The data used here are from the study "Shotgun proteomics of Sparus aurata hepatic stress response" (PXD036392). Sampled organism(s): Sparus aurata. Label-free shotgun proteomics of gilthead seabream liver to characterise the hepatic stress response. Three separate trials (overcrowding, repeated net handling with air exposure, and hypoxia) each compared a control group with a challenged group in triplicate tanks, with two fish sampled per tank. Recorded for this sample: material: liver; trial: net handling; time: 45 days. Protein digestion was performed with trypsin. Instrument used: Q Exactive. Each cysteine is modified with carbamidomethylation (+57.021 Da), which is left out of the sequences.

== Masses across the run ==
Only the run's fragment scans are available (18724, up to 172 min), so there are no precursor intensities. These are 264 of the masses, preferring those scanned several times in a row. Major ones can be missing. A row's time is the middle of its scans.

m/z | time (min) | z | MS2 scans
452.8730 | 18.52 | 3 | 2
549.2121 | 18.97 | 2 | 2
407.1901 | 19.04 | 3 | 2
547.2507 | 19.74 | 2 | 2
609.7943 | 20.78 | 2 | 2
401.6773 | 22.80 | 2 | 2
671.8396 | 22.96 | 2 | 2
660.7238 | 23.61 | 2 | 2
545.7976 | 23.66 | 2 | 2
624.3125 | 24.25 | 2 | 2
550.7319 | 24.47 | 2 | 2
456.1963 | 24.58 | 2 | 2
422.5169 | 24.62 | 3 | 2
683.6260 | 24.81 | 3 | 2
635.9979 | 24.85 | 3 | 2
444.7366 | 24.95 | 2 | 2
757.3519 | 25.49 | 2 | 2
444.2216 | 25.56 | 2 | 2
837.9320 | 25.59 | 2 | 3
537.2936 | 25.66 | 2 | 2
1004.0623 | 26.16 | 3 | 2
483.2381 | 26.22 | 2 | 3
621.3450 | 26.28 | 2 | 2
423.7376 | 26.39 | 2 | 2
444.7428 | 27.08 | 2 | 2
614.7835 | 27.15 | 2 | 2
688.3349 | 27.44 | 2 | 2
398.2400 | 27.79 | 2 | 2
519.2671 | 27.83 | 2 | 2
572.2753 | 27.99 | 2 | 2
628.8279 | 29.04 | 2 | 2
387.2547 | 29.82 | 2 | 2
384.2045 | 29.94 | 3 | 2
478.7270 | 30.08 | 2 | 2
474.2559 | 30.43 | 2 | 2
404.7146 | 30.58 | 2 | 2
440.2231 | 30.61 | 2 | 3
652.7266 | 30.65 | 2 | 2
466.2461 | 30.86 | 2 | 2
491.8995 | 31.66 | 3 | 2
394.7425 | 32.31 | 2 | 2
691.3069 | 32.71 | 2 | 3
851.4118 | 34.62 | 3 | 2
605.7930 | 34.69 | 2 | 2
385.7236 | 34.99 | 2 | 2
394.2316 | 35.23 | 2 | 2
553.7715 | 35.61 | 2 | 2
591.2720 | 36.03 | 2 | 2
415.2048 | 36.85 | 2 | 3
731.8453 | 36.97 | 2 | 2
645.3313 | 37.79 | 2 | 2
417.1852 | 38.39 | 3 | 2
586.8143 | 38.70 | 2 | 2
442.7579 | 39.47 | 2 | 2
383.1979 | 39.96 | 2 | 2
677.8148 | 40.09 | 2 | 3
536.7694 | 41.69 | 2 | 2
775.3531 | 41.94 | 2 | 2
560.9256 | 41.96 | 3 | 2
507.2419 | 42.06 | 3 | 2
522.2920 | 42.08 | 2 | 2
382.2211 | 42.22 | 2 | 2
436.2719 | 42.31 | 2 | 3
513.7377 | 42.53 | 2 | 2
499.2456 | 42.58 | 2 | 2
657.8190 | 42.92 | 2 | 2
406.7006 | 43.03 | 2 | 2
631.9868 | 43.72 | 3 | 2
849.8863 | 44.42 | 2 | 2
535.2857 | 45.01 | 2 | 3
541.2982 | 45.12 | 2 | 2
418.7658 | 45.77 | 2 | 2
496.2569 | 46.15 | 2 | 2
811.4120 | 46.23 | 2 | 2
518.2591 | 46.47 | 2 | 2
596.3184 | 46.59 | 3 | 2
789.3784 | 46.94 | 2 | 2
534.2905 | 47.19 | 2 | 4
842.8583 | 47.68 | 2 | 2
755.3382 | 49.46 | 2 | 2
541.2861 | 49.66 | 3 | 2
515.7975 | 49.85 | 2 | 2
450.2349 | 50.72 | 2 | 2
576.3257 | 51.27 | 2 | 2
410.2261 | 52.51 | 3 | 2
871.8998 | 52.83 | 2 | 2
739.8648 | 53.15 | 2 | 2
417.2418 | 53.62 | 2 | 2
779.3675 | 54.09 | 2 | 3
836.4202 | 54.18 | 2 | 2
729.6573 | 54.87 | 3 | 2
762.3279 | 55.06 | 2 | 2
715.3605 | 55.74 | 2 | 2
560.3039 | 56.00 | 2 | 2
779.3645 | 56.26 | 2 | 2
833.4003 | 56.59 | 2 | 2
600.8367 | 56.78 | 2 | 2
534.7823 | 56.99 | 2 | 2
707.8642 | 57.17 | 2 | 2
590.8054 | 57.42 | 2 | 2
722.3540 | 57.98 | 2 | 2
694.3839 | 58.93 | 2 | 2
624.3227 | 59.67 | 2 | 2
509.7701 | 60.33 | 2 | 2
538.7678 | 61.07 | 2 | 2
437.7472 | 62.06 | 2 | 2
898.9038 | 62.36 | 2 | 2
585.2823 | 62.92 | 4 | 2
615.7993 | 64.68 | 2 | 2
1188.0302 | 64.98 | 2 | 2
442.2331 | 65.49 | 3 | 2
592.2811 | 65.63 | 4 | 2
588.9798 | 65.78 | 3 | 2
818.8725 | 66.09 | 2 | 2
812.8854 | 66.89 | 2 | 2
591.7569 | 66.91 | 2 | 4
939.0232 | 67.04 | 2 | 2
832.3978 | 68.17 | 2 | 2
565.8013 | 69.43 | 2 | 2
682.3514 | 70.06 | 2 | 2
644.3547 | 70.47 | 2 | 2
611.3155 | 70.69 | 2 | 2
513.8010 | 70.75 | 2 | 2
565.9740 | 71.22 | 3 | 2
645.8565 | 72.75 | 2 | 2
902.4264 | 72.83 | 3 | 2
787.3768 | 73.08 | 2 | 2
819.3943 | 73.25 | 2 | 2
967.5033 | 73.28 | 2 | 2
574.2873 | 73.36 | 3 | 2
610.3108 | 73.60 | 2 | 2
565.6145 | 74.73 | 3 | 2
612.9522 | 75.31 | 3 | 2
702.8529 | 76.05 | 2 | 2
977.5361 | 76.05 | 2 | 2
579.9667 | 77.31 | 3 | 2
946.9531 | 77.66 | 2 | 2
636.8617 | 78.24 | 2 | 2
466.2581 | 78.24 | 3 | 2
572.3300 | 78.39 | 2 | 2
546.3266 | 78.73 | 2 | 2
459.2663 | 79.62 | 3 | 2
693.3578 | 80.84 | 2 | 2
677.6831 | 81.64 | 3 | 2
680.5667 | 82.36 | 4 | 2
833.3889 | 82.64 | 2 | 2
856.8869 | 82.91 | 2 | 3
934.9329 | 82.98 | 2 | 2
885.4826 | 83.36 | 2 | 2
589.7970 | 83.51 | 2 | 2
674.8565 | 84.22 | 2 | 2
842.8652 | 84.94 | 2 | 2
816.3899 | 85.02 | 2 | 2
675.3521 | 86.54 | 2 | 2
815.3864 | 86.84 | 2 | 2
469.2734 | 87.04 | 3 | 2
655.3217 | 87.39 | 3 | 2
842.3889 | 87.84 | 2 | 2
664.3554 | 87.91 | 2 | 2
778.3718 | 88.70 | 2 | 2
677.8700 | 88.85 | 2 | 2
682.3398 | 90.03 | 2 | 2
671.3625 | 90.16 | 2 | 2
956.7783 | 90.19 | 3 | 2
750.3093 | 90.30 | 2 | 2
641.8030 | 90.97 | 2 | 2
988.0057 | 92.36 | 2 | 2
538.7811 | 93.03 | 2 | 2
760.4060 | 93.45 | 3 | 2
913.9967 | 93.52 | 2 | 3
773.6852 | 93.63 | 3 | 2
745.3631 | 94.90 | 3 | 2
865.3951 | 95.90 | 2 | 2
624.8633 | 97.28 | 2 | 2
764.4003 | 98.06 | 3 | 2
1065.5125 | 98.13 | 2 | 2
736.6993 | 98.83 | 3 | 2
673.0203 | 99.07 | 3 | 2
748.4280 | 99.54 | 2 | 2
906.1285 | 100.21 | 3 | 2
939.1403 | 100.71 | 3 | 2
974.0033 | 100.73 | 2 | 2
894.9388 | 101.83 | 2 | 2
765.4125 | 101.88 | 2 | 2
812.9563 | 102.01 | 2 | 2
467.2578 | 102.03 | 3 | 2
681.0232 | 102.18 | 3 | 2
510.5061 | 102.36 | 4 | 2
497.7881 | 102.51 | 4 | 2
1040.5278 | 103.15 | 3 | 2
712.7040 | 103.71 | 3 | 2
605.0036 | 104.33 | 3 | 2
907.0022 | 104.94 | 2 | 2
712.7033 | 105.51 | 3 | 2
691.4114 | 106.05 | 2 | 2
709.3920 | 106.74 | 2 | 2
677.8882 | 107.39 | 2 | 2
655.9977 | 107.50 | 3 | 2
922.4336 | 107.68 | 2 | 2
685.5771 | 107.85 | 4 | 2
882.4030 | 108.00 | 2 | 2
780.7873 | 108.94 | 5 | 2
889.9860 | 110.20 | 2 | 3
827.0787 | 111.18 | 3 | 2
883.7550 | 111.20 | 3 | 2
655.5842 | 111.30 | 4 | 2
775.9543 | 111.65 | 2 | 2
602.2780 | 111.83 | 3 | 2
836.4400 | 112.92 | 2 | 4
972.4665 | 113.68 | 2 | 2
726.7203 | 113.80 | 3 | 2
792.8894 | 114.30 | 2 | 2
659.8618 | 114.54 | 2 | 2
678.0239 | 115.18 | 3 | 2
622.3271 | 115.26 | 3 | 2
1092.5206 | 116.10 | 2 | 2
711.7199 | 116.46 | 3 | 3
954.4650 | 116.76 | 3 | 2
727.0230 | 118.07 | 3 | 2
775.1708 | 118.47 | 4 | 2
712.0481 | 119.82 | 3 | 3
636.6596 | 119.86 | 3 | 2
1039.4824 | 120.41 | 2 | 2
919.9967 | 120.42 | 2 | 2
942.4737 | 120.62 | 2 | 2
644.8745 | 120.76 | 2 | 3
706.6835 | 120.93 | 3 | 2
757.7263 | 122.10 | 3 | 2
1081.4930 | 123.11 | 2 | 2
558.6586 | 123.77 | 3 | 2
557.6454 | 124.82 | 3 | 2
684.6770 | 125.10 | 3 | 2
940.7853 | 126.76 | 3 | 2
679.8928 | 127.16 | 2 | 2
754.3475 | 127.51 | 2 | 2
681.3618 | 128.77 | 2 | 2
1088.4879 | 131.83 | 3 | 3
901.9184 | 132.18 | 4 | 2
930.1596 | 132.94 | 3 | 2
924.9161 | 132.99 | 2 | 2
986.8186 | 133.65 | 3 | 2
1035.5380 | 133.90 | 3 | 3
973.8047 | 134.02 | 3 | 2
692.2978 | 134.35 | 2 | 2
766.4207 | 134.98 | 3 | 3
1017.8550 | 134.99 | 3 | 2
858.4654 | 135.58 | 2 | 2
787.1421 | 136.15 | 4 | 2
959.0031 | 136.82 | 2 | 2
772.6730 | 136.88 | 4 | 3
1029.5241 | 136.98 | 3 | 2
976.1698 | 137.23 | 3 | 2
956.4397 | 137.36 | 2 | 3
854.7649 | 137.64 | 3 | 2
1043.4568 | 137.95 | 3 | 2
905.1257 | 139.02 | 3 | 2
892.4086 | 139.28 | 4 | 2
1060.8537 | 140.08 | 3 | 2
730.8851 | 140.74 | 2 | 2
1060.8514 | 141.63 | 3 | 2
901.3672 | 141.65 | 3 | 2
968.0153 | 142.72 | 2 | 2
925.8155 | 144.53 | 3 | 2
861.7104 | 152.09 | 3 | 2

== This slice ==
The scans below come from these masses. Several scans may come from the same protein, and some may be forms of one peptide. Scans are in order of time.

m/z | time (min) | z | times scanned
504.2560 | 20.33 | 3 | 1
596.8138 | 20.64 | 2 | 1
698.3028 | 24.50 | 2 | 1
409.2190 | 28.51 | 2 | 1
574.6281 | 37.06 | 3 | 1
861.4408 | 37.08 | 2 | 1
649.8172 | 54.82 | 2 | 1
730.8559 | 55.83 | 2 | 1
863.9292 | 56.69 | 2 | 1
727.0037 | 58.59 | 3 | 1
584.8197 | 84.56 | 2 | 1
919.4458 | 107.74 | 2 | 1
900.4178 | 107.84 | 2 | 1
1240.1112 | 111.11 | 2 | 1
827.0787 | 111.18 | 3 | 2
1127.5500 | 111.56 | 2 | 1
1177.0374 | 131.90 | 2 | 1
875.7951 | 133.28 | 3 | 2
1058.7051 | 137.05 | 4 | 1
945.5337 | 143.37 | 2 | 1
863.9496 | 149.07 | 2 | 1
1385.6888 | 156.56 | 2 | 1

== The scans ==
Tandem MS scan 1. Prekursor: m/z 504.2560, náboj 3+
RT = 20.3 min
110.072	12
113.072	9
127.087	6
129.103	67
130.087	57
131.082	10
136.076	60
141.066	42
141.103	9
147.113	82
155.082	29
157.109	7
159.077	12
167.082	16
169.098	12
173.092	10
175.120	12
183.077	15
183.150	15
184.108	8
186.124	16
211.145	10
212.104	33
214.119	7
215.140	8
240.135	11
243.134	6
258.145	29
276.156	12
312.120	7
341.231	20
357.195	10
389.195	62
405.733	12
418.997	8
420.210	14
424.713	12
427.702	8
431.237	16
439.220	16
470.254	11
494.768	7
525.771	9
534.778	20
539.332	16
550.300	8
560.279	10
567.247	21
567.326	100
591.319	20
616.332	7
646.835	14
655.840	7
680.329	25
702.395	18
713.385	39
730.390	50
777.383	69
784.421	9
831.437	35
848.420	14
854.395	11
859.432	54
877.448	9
Peak identities:
147.113 → y1 +K
405.733 → y6 2+
470.254 → y7 2+ +E
534.778 → y8 2+ +E
591.319 → y9 2+ +L
655.840 → y10 2+ +E
129.103 → y1-H2O
130.087 → y1-NH3
525.771 → y8-H2O 2+
646.835 → y10-H2O 2+
183.077 → b2-H2O
312.120 → b3-H2O
173.092 → a2
110.072 → immonium H
Ranked matches:
#1 EAELEEHREQIK, near certain
Source protein: Eukaryotic translation initiation factor 4 gamma, 1a (EIF4G1, A0A671UT41)
Apparently also in the isolation window: RLAPEYEK (2+, m/z 503.27): y2 276.156, b3 341.231, y3 439.220, b5 567.326, b6 730.390, b7 859.432

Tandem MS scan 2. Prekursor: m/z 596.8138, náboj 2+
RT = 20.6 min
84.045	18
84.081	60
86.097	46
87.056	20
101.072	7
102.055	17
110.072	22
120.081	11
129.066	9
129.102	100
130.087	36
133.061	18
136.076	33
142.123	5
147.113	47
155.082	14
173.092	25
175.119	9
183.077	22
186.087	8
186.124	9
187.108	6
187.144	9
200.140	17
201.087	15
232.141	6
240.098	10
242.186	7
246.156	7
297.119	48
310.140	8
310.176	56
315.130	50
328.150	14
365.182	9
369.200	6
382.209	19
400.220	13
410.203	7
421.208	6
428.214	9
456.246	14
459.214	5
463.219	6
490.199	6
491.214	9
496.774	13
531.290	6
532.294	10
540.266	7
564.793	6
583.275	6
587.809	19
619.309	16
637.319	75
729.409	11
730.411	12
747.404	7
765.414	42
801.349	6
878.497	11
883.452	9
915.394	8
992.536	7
Peak identities:
147.113 → y1 +K
310.176 → y2 +Y
540.266 → y4 +TE
637.319 → y5 +P
765.414 → y6 +K
878.497 → y7 +I
992.536 → y8 +N
496.774 → y8 2+
532.294 → y9 2+ +A
201.087 → b2 +EA
315.130 → b3 +N
428.214 → b4 +I
883.452 → b8
129.102 → y1-H2O
130.087 → y1-NH3
421.208 → y3-H2O
619.309 → y5-H2O
747.404 → y6-H2O
183.077 → b2-H2O
297.119 → b3-H2O
410.203 → b4-H2O
102.055 → a1
173.092 → a2
400.220 → a4
587.809 → prec-H2O 2+
186.087 → internal AN
242.186 → internal IK
310.140 → internal PTE-H2O
328.150 → internal PTE
456.246 → internal KPTE
491.214 → internal PTEY
84.045 → immonium E-H2O
84.081 → immonium K-NH3
86.097 → immonium L/I
87.056 → immonium N
136.076 → immonium Y
Ranked matches:
#1 EANIKPTEYK, near certain
Source protein: Zgc:152830 (zgc:152830, A0A671U9K6)

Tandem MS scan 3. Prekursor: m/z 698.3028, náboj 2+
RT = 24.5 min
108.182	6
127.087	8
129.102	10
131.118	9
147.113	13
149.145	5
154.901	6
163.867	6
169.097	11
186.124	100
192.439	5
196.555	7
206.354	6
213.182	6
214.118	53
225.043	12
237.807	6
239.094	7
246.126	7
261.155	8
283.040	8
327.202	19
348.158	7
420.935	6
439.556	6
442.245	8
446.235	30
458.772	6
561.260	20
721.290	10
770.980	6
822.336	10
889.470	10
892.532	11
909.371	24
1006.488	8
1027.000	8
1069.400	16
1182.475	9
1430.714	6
Peak identities:
147.113 → y1 +K
261.155 → y3 +GG
446.235 → y5 +GQ
561.260 → y6 +N(deam)
721.290 → y7 +C
822.336 → y8 +T
909.371 → y9 +S
1069.400 → y10 +C
1182.475 → y11 +L
214.118 → b2 +NV
327.202 → b3 +L
129.102 → y1-H2O
186.124 → a2
Ranked matches:
#1 NVLCSTCN(deam)GQGGK, near certain
Source protein: DnaJ homolog subfamily A member 2 (DNAJA2, A0A671TQJ4)

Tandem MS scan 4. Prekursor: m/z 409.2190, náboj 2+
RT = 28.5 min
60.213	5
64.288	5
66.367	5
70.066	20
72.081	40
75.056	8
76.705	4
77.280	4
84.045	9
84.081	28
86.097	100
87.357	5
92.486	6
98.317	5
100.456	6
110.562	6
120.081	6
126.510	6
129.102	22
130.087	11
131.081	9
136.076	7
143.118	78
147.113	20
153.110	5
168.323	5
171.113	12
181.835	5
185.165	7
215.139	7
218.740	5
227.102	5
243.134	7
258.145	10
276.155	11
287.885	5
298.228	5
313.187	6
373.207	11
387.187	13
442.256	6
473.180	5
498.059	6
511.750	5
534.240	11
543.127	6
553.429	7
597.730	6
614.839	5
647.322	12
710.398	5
Peak identities:
147.113 → y1 +K
276.155 → y2 +E
534.240 → y4 +EE
647.322 → y5 +L
171.113 → b2 +GI
129.102 → y1-H2O
130.087 → y1-NH3
258.145 → y2-H2O
387.187 → y3-H2O
143.118 → a2
215.139 → internal LE-CO
243.134 → internal LE
84.045 → immonium E-H2O
84.081 → immonium K-NH3
86.097 → immonium L/I
Ranked matches:
#1 GILEEEK, very likely
Source protein: Zgc:64106 (zgc:64106, A0A671U413)

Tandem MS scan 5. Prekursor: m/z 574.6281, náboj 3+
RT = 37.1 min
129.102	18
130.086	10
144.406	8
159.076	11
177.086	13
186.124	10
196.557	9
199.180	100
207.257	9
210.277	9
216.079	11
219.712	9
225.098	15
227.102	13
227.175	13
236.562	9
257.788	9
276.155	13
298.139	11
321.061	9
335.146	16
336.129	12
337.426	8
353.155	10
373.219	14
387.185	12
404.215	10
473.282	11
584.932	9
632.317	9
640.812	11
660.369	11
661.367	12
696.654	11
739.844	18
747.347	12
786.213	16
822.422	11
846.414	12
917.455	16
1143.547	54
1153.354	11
Peak identities:
276.155 → y2 +EK
404.215 → y3 +Q
632.317 → y5 +DI
747.347 → y6 +D
846.414 → y7 +V
917.455 → y8 +A
1143.547 → y10 +PE
640.812 → y11 2+ +H
227.175 → b2 +LI
129.102 → y1-H2O
130.086 → y1-NH3
387.185 → y3-NH3
739.844 → y13-NH3 2+
199.180 → a2
225.098 → internal SH
227.102 → internal PE
298.139 → internal PEA
335.146 → internal QSH-H2O
353.155 → internal QSH
Ranked matches:
#1 LIQSHPEAVDDIQEK, near certain
Source protein: Spectrin alpha chain, non-erythrocytic 1 (SPTAN1, A0A671Y1M2)

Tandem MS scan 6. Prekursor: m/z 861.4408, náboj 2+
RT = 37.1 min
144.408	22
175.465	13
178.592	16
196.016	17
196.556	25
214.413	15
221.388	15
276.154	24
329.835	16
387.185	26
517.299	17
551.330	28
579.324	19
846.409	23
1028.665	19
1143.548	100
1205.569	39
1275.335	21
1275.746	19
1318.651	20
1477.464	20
Same neutral mass as scan 5, in a different charge state and at about the same time. Shared peaks include that scan's y2, y7 and y10.
Peak identities:
276.154 → y2 +EK
517.299 → y4 +IQ
846.409 → y7 +VDD
1143.548 → y10 +PEA
579.324 → b5
1205.569 → b11
1318.651 → b12 +I
387.185 → y3-NH3
551.330 → a5
Ranked matches:
#1 LIQSHPEAVDDIQEK, very likely
Source protein: Spectrin alpha chain, non-erythrocytic 1 (SPTAN1, A0A671Y1M2)

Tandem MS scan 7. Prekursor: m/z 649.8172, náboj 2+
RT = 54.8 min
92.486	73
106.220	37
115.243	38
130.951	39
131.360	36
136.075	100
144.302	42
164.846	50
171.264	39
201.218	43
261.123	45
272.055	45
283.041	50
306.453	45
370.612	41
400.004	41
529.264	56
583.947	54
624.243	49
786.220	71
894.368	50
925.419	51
Peak identities:
925.419 → y8
261.123 → b2 +YP
136.075 → immonium Y
Ranked matches:
#1 YPIFEGQETSK, toss-up
Source protein: Glycine--tRNA ligase (GARS1, A0A671WEN4), if the peptide is right

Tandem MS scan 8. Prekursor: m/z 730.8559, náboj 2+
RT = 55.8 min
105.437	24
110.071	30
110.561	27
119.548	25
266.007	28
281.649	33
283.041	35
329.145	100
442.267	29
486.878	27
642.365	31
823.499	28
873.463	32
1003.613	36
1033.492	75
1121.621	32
Peak identities:
873.463 → y8
1033.492 → y9 +C
329.145 → b3 +VND
Ranked matches:
#1 VNDVCANGEELIK, very likely
Source protein: Spectrin alpha chain, non-erythrocytic 1 (SPTAN1, A0A671Y1M2)

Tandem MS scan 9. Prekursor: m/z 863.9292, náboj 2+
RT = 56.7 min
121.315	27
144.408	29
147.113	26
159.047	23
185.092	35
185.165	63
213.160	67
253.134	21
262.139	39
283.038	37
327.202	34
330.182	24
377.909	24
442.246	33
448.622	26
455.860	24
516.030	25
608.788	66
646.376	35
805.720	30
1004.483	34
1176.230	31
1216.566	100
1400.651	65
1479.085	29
Peak identities:
147.113 → y1 +K
262.139 → y2 +D
646.376 → y6
1004.483 → y9 +DQD
1216.566 → y11 +PD
608.788 → y11 2+
1400.651 → y13 +PS
213.160 → b2 +VL
327.202 → b3 +N
185.165 → a2
185.092 → internal PS
Ranked matches:
#1 VLNPSPDDQDTVAIDK, very likely
Source protein: Catechol-O-methyltransferase domain containing 1 (COMTD1, A0A671WL19)

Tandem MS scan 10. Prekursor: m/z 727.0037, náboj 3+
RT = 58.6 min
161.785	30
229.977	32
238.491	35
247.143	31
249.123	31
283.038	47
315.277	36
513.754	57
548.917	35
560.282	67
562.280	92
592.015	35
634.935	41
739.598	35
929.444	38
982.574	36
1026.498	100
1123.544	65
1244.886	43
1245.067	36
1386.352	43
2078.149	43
Peak identities:
560.282 → y5
929.444 → y10
1026.498 → y11 +P
513.754 → y11 2+
1123.544 → y12 +P
562.280 → y12 2+
249.123 → internal FT
Ranked matches:
#1 FKEDFTCQPPGGPSAPCGVK, toss-up
Source protein: Arsenite methyltransferase (AS3MT, A0A671TYC6), if the peptide is right

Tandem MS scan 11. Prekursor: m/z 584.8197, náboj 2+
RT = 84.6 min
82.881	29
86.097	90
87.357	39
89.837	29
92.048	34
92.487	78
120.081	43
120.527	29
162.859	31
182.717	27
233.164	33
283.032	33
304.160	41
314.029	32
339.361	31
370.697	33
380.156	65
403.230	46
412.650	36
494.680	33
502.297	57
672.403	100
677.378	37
Peak identities:
304.160 → y2 +ER
403.230 → y3 +V
502.297 → y4 +V
672.403 → y6 +GL
380.156 → b4-H2O
86.097 → immonium L/I
Ranked matches:
#1 (pyro)-QANTVGLVVER, very likely
Source protein: 3-hydroxyanthranilate 3,4-dioxygenase (HAAO, A0A671V7P0)

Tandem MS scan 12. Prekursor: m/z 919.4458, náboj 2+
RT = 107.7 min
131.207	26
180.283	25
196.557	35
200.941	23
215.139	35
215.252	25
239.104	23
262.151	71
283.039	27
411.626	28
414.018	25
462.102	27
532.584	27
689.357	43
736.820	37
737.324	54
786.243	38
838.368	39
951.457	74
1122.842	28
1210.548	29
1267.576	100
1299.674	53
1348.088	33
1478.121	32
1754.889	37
Peak identities:
262.151 → y2 +SR
737.324 → y7
838.368 → y8 +T
951.457 → y9 +L
1210.548 → y11 +CV
1267.576 → y12 +G
215.139 → b2 +IT
Ranked matches:
#1 ITENIGCVLTGMTADSR, very likely
Source protein: a variant or close relative of Proteasome subunit alpha type (LOC115573545, A0A671VIW7)

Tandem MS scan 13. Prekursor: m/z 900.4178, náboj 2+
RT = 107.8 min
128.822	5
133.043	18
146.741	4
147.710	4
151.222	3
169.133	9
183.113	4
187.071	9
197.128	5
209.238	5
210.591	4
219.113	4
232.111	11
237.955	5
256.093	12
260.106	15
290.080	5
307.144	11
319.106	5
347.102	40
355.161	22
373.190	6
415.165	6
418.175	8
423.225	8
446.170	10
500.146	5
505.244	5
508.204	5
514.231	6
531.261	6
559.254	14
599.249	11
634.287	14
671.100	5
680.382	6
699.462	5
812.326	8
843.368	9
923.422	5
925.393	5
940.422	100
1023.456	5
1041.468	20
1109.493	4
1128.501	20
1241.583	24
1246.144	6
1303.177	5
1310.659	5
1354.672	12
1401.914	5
Peak identities:
307.144 → y2 +CK
599.249 → y4 +YE
843.368 → y6 +PF
940.422 → y7 +P
1041.468 → y8 +T
1128.501 → y9 +S
1241.583 → y10 +I
1354.672 → y11 +L
187.071 → b2 +GE
347.102 → b3 +C
446.170 → b4 +V
559.254 → b5 +L
418.175 → y3-H2O
1023.456 → y8-H2O
319.106 → a3
531.261 → a5
232.111 → internal CV-CO
260.106 → internal CV
290.080 → internal EC
373.190 → internal CVL
505.244 → internal PPFY
634.287 → internal PPFYE
133.043 → immonium C(cam)
Ranked matches:
#1 GECVLISTPPFYECK, near certain
Source protein: trypsin (LOC115596837, A0A671WY39)

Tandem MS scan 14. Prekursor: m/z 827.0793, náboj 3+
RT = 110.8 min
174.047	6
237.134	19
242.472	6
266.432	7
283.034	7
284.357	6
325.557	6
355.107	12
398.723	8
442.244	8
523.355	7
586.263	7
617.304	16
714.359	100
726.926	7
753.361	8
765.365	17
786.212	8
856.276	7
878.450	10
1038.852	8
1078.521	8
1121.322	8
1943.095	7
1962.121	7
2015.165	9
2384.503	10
Peak identities:
617.304 → y5
714.359 → y6 +P
237.134 → b2 +VH
765.365 → b6
878.450 → b7 +I
1078.521 → b9 +AE
753.361 → b13 2+
Ranked matches:
#1 VHVENWIAENQNAFLPPVCNK, very likely
Source protein: 3-hydroxyanthranilate 3,4-dioxygenase (HAAO, A0A671V7P0)

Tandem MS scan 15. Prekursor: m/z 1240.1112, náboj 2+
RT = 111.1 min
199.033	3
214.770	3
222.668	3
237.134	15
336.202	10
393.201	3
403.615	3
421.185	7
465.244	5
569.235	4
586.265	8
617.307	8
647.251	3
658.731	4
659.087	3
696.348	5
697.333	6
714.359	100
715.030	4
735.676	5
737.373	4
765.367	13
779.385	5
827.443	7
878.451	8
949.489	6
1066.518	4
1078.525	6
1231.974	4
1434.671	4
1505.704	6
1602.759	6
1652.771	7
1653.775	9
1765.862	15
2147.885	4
Same neutral mass as scan 14, at another charge and at about the same time. Shared peaks include that scan's b2, b6, b7, b9, y5 and y6.
Peak identities:
421.185 → y3 +CNK
617.307 → y5 +PV
714.359 → y6 +P
827.443 → y7 +L
237.134 → b2 +VH
336.202 → b3 +V
465.244 → b4 +E
765.367 → b6 +NW
878.451 → b7 +I
949.489 → b8 +A
1078.525 → b9 +E
1434.671 → b12 +NQN
1505.704 → b13 +A
1652.771 → b14 +F
1765.862 → b15 +L
697.333 → y6-NH3
737.373 → a6
1653.775 → b14 iso1
Ranked matches:
#1 VHVENWIAENQNAFLPPVCNK, near certain
Source protein: 3-hydroxyanthranilate 3,4-dioxygenase (HAAO, A0A671V7P0)

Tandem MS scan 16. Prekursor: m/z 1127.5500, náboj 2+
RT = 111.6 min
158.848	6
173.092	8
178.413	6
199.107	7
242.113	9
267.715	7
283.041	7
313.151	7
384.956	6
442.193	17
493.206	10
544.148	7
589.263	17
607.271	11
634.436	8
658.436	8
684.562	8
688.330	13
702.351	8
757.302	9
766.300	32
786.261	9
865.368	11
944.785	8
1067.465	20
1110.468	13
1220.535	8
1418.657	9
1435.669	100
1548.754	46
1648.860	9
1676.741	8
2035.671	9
Peak identities:
493.206 → y4
766.300 → y7 +GSE
865.368 → y8 +V
1067.465 → y10 +TT
1435.669 → y14
1548.754 → y15 +L
607.271 → b6
1220.535 → y12-NH3
242.113 → b3-H2O
313.151 → b4-H2O
442.193 → b5-H2O
589.263 → b6-H2O
688.330 → b7-H2O
173.092 → internal AT
199.107 → internal PT
Ranked matches:
#1 SATAEFVLPTAVTTVGSECDAK, very likely
Source protein: Lysosomal-associated membrane protein 2 (LAMP2, A0A671X3B7)

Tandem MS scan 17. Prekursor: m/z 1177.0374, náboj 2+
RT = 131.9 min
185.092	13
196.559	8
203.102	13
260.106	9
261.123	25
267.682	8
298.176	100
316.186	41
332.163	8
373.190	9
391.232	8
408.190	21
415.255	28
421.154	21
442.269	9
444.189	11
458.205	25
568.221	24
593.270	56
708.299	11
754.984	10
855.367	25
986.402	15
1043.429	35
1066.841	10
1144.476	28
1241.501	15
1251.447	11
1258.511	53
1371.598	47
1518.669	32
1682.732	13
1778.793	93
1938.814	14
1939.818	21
Peak identities:
593.270 → y5
708.299 → y6 +D
855.367 → y7 +F
986.402 → y8 +M
1043.429 → y9 +G
1144.476 → y10 +T
1258.511 → y11 +N
1371.598 → y12 +I
1518.669 → y13 +F
1778.793 → y15 +PY
1938.814 → y16 +C
203.102 → b2 +TT
316.186 → b3 +I
415.255 → b4 +V
1241.501 → y11-NH3
185.092 → b2-H2O
298.176 → b3-H2O
260.106 → internal VC
261.123 → internal PY
373.190 → internal IVC
408.190 → internal PYF
421.154 → internal CPY
568.221 → internal CPYF
1939.818 → y16 iso1
Ranked matches:
#1 TTIVCPYFINTGMFDGCQTK, near certain
Source protein: Short chain dehydrogenase/reductase family 16C, member 5a (SDR16C5, A0A671UCQ9)

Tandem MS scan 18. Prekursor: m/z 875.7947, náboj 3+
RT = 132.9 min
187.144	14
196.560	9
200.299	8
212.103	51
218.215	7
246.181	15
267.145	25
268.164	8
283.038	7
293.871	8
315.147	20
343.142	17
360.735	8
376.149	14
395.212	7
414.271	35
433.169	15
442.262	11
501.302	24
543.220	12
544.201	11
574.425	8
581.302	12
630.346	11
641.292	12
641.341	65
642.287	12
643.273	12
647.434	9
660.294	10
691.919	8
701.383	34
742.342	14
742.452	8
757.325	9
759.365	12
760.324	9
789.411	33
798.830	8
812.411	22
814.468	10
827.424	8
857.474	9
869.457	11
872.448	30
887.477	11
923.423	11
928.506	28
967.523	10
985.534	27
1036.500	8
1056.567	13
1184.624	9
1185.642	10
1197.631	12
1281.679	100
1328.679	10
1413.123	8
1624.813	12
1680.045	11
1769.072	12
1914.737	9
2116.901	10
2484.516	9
Peak identities:
246.181 → y2 +VK
414.271 → y4 +PA
501.302 → y5 +S
630.346 → y6 +E
701.383 → y7 +A
814.468 → y8 +L
928.506 → y9 +N
1056.567 → y10 +Q
1184.624 → y12 +GA
1281.679 → y13 +P
641.341 → y13 2+
660.294 → b6
759.365 → b7 +V
872.448 → b8 +L
985.534 → b9 +L
543.220 → b5-H2O
544.201 → b5-NH3
642.287 → b6-H2O
643.273 → b6-NH3
742.342 → b7-NH3
967.523 → b9-H2O
268.164 → internal PAV
343.142 → internal GGMP
376.149 → internal PYD
433.169 → internal GPYD
581.302 → internal PGAQNL
Ranked matches:
#1 QGPYDVVLLP(ox)GGMPGAQNLAESPAVK at M+1, likely
#2 QGPYDVVLLPGGM(ox)PGAQNLAESPAVK at M+1, long shot
Source protein: protein deglycase (PARK7, A0A671VZE2)

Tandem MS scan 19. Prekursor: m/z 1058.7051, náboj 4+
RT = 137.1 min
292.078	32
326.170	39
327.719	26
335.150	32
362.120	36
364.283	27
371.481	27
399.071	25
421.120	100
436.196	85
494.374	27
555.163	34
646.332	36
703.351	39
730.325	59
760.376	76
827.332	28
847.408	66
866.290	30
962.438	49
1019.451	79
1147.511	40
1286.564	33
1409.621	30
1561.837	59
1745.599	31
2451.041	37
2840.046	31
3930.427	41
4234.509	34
Peak identities:
335.150 → y2 +CR
436.196 → y3 +T
646.332 → y5 +PL
703.351 → y6 +G
760.376 → y7 +G
847.408 → y8 +S
962.438 → y9 +D
1019.451 → y10 +G
1147.511 → y11 +Q
292.078 → b2 +CM
421.120 → b3 +E
730.325 → b6 +PIV
Ranked matches:
#1 CMEPIVYGSVLDNSMFCAGHLQGGVDSCQGDSGGPLTCR, very likely
Source protein: trypsin (LOC115596837, A0A671WY39)

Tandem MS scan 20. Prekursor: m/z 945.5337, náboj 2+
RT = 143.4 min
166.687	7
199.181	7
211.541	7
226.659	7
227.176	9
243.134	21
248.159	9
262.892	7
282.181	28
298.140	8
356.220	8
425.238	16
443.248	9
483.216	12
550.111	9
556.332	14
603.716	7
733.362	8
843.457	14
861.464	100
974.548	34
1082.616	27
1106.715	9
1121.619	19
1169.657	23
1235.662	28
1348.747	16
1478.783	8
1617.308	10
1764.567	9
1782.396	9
Peak identities:
248.159 → y2 +TK
861.464 → y9
974.548 → y10 +L
1121.619 → y11 +F
1235.662 → y12 +N
1348.747 → y13 +L
843.457 → y9-H2O
282.181 → b3-H2O
199.181 → internal LL-CO
227.176 → internal LL
243.134 → internal LE
356.220 → internal LLE
443.248 → internal SLLE
Ranked matches:
#1 VSLLELNFLPTSGSALTK, very likely
Source protein: 26S proteasome non-ATPase regulatory subunit 8 (PSMD8, A0A671XM59)

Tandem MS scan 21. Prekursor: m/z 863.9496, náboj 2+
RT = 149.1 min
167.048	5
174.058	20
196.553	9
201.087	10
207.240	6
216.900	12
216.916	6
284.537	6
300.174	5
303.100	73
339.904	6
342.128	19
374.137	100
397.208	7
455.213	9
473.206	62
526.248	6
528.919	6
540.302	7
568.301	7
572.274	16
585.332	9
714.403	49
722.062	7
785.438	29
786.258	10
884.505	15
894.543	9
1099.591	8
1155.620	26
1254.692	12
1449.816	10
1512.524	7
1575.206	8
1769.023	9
Peak identities:
714.403 → y6
785.438 → y7 +A
884.505 → y8 +V
1155.620 → y11 +GDV
1254.692 → y12 +V
174.058 → b1 +(ac)-M
303.100 → b2 +E
374.137 → b3 +A
473.206 → b4 +V
572.274 → b5 +V
201.087 → internal EA
342.128 → internal PED
397.208 → internal VAPE
455.213 → internal PEDL
568.301 → internal PEDLL
Ranked matches:
#1 (ac)-MEAVVGDVVAPEDLLK, near certain
Source protein: Mitochondrial fission 1 protein (FIS1, A0A671UIU9)

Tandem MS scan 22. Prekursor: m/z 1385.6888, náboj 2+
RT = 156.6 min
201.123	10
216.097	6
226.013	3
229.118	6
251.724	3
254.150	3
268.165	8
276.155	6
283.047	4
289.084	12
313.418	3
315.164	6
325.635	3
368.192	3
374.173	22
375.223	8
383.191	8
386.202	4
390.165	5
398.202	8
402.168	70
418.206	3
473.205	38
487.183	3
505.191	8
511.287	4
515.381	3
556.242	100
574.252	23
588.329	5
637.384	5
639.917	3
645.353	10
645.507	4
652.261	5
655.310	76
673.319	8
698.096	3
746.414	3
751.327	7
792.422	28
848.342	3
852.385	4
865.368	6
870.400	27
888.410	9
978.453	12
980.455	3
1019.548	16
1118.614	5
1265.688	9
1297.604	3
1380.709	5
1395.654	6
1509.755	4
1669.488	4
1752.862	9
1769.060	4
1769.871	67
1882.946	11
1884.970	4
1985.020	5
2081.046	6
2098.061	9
Peak identities:
276.155 → y2 +EK
375.223 → y3 +V
588.329 → y5 +NV
645.353 → y6 +G
792.422 → y7 +F
1019.548 → y9 +NI
1118.614 → y10 +V
1265.688 → y11 +F
1380.709 → y12 +D
1509.755 → y13 +E
1769.871 → y15 +PY
1882.946 → y16 +L
2098.061 → y18 +NT
289.084 → b2 +(ac)-MD
402.168 → b3 +I
473.205 → b4 +A
574.252 → b5 +T
673.319 → b6 +V
888.410 → b8 +NT
1752.862 → y15-NH3
556.242 → b5-H2O
655.310 → b6-H2O
870.400 → b8-H2O
374.173 → a3
201.123 → internal TV
216.097 → internal NT
229.118 → internal DI
315.164 → internal TVN
386.202 → internal ATVN
390.165 → internal PYE
418.206 → internal FGNV
505.191 → internal PYED
652.261 → internal PYEDF
751.327 → internal PYEDFV
Ranked matches:
#1 (ac)-MDIATVNTLPYEDFVNIFGNVVEK, near certain
Source protein: 2-oxo-4-hydroxy-4-carboxy-5-ureidoimidazoline decarboxylase (urad, A0A671TX04)

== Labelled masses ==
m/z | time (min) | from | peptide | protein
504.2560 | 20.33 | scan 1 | EAELEEHREQIK | EIF4G1
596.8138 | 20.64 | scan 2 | EANIKPTEYK | Zgc:152830 (A0A671U9K6)
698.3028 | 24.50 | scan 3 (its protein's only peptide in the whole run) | NVLCSTCN(deam)GQGGK | DNAJA2 (rests on one peptide)
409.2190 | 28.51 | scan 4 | GILEEEK | Zgc:64106 (A0A671U413)
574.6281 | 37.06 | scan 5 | LIQSHPEAVDDIQEK | SPTAN1
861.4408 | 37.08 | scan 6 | LIQSHPEAVDDIQEK | SPTAN1
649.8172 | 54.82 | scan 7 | YPIFEGQETSK (uncertain) | GARS1, if the peptide is right
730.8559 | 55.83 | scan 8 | VNDVCANGEELIK | SPTAN1
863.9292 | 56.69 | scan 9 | VLNPSPDDQDTVAIDK | COMTD1
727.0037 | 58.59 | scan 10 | FKEDFTCQPPGGPSAPCGVK (uncertain) | AS3MT, if the peptide is right
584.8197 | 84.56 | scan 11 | (pyro)-QANTVGLVVER | HAAO
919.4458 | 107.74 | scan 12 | ITENIGCVLTGMTADSR | a variant or close relative of Proteasome subunit alpha type (A0A671VIW7)
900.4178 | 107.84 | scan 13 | GECVLISTPPFYECK | trypsin (A0A671WY39)
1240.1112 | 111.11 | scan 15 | VHVENWIAENQNAFLPPVCNK | HAAO
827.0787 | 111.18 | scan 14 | VHVENWIAENQNAFLPPVCNK | HAAO
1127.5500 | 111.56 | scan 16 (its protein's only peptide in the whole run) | SATAEFVLPTAVTTVGSECDAK | LAMP2 (rests on one peptide)
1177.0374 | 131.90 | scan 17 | TTIVCPYFINTGMFDGCQTK | SDR16C5
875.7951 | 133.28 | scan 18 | QGPYDVVLLP(ox)GGMPGAQNLAESPAVK at M+1 (site uncertain) | PARK7
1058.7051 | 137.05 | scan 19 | CMEPIVYGSVLDNSMFCAGHLQGGVDSCQGDSGGPLTCR | trypsin (A0A671WY39)
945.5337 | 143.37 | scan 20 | VSLLELNFLPTSGSALTK | PSMD8
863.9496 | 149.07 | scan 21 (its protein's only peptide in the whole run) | (ac)-MEAVVGDVVAPEDLLK | FIS1 (rests on one peptide)
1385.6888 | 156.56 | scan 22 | (ac)-MDIATVNTLPYEDFVNIFGNVVEK | urad

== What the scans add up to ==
- Scans 5, 6 and 8: 2 peptides of Spectrin alpha chain, non-erythrocytic 1 (SPTAN1, A0A671Y1M2). These scans cover residues 1282-1296 and 1914-1926 of its 2481 residues.
- Scans 11, 14 and 15: 2 peptides of 3-hydroxyanthranilate 3,4-dioxygenase (HAAO, A0A671V7P0). These scans cover residues 8-28 and 99-109 of its 287 residues.
- Scans 13 and 19: 2 peptides of trypsin (LOC115596837, A0A671WY39). These scans cover residues 136-150 and 545-583 of its 628 residues.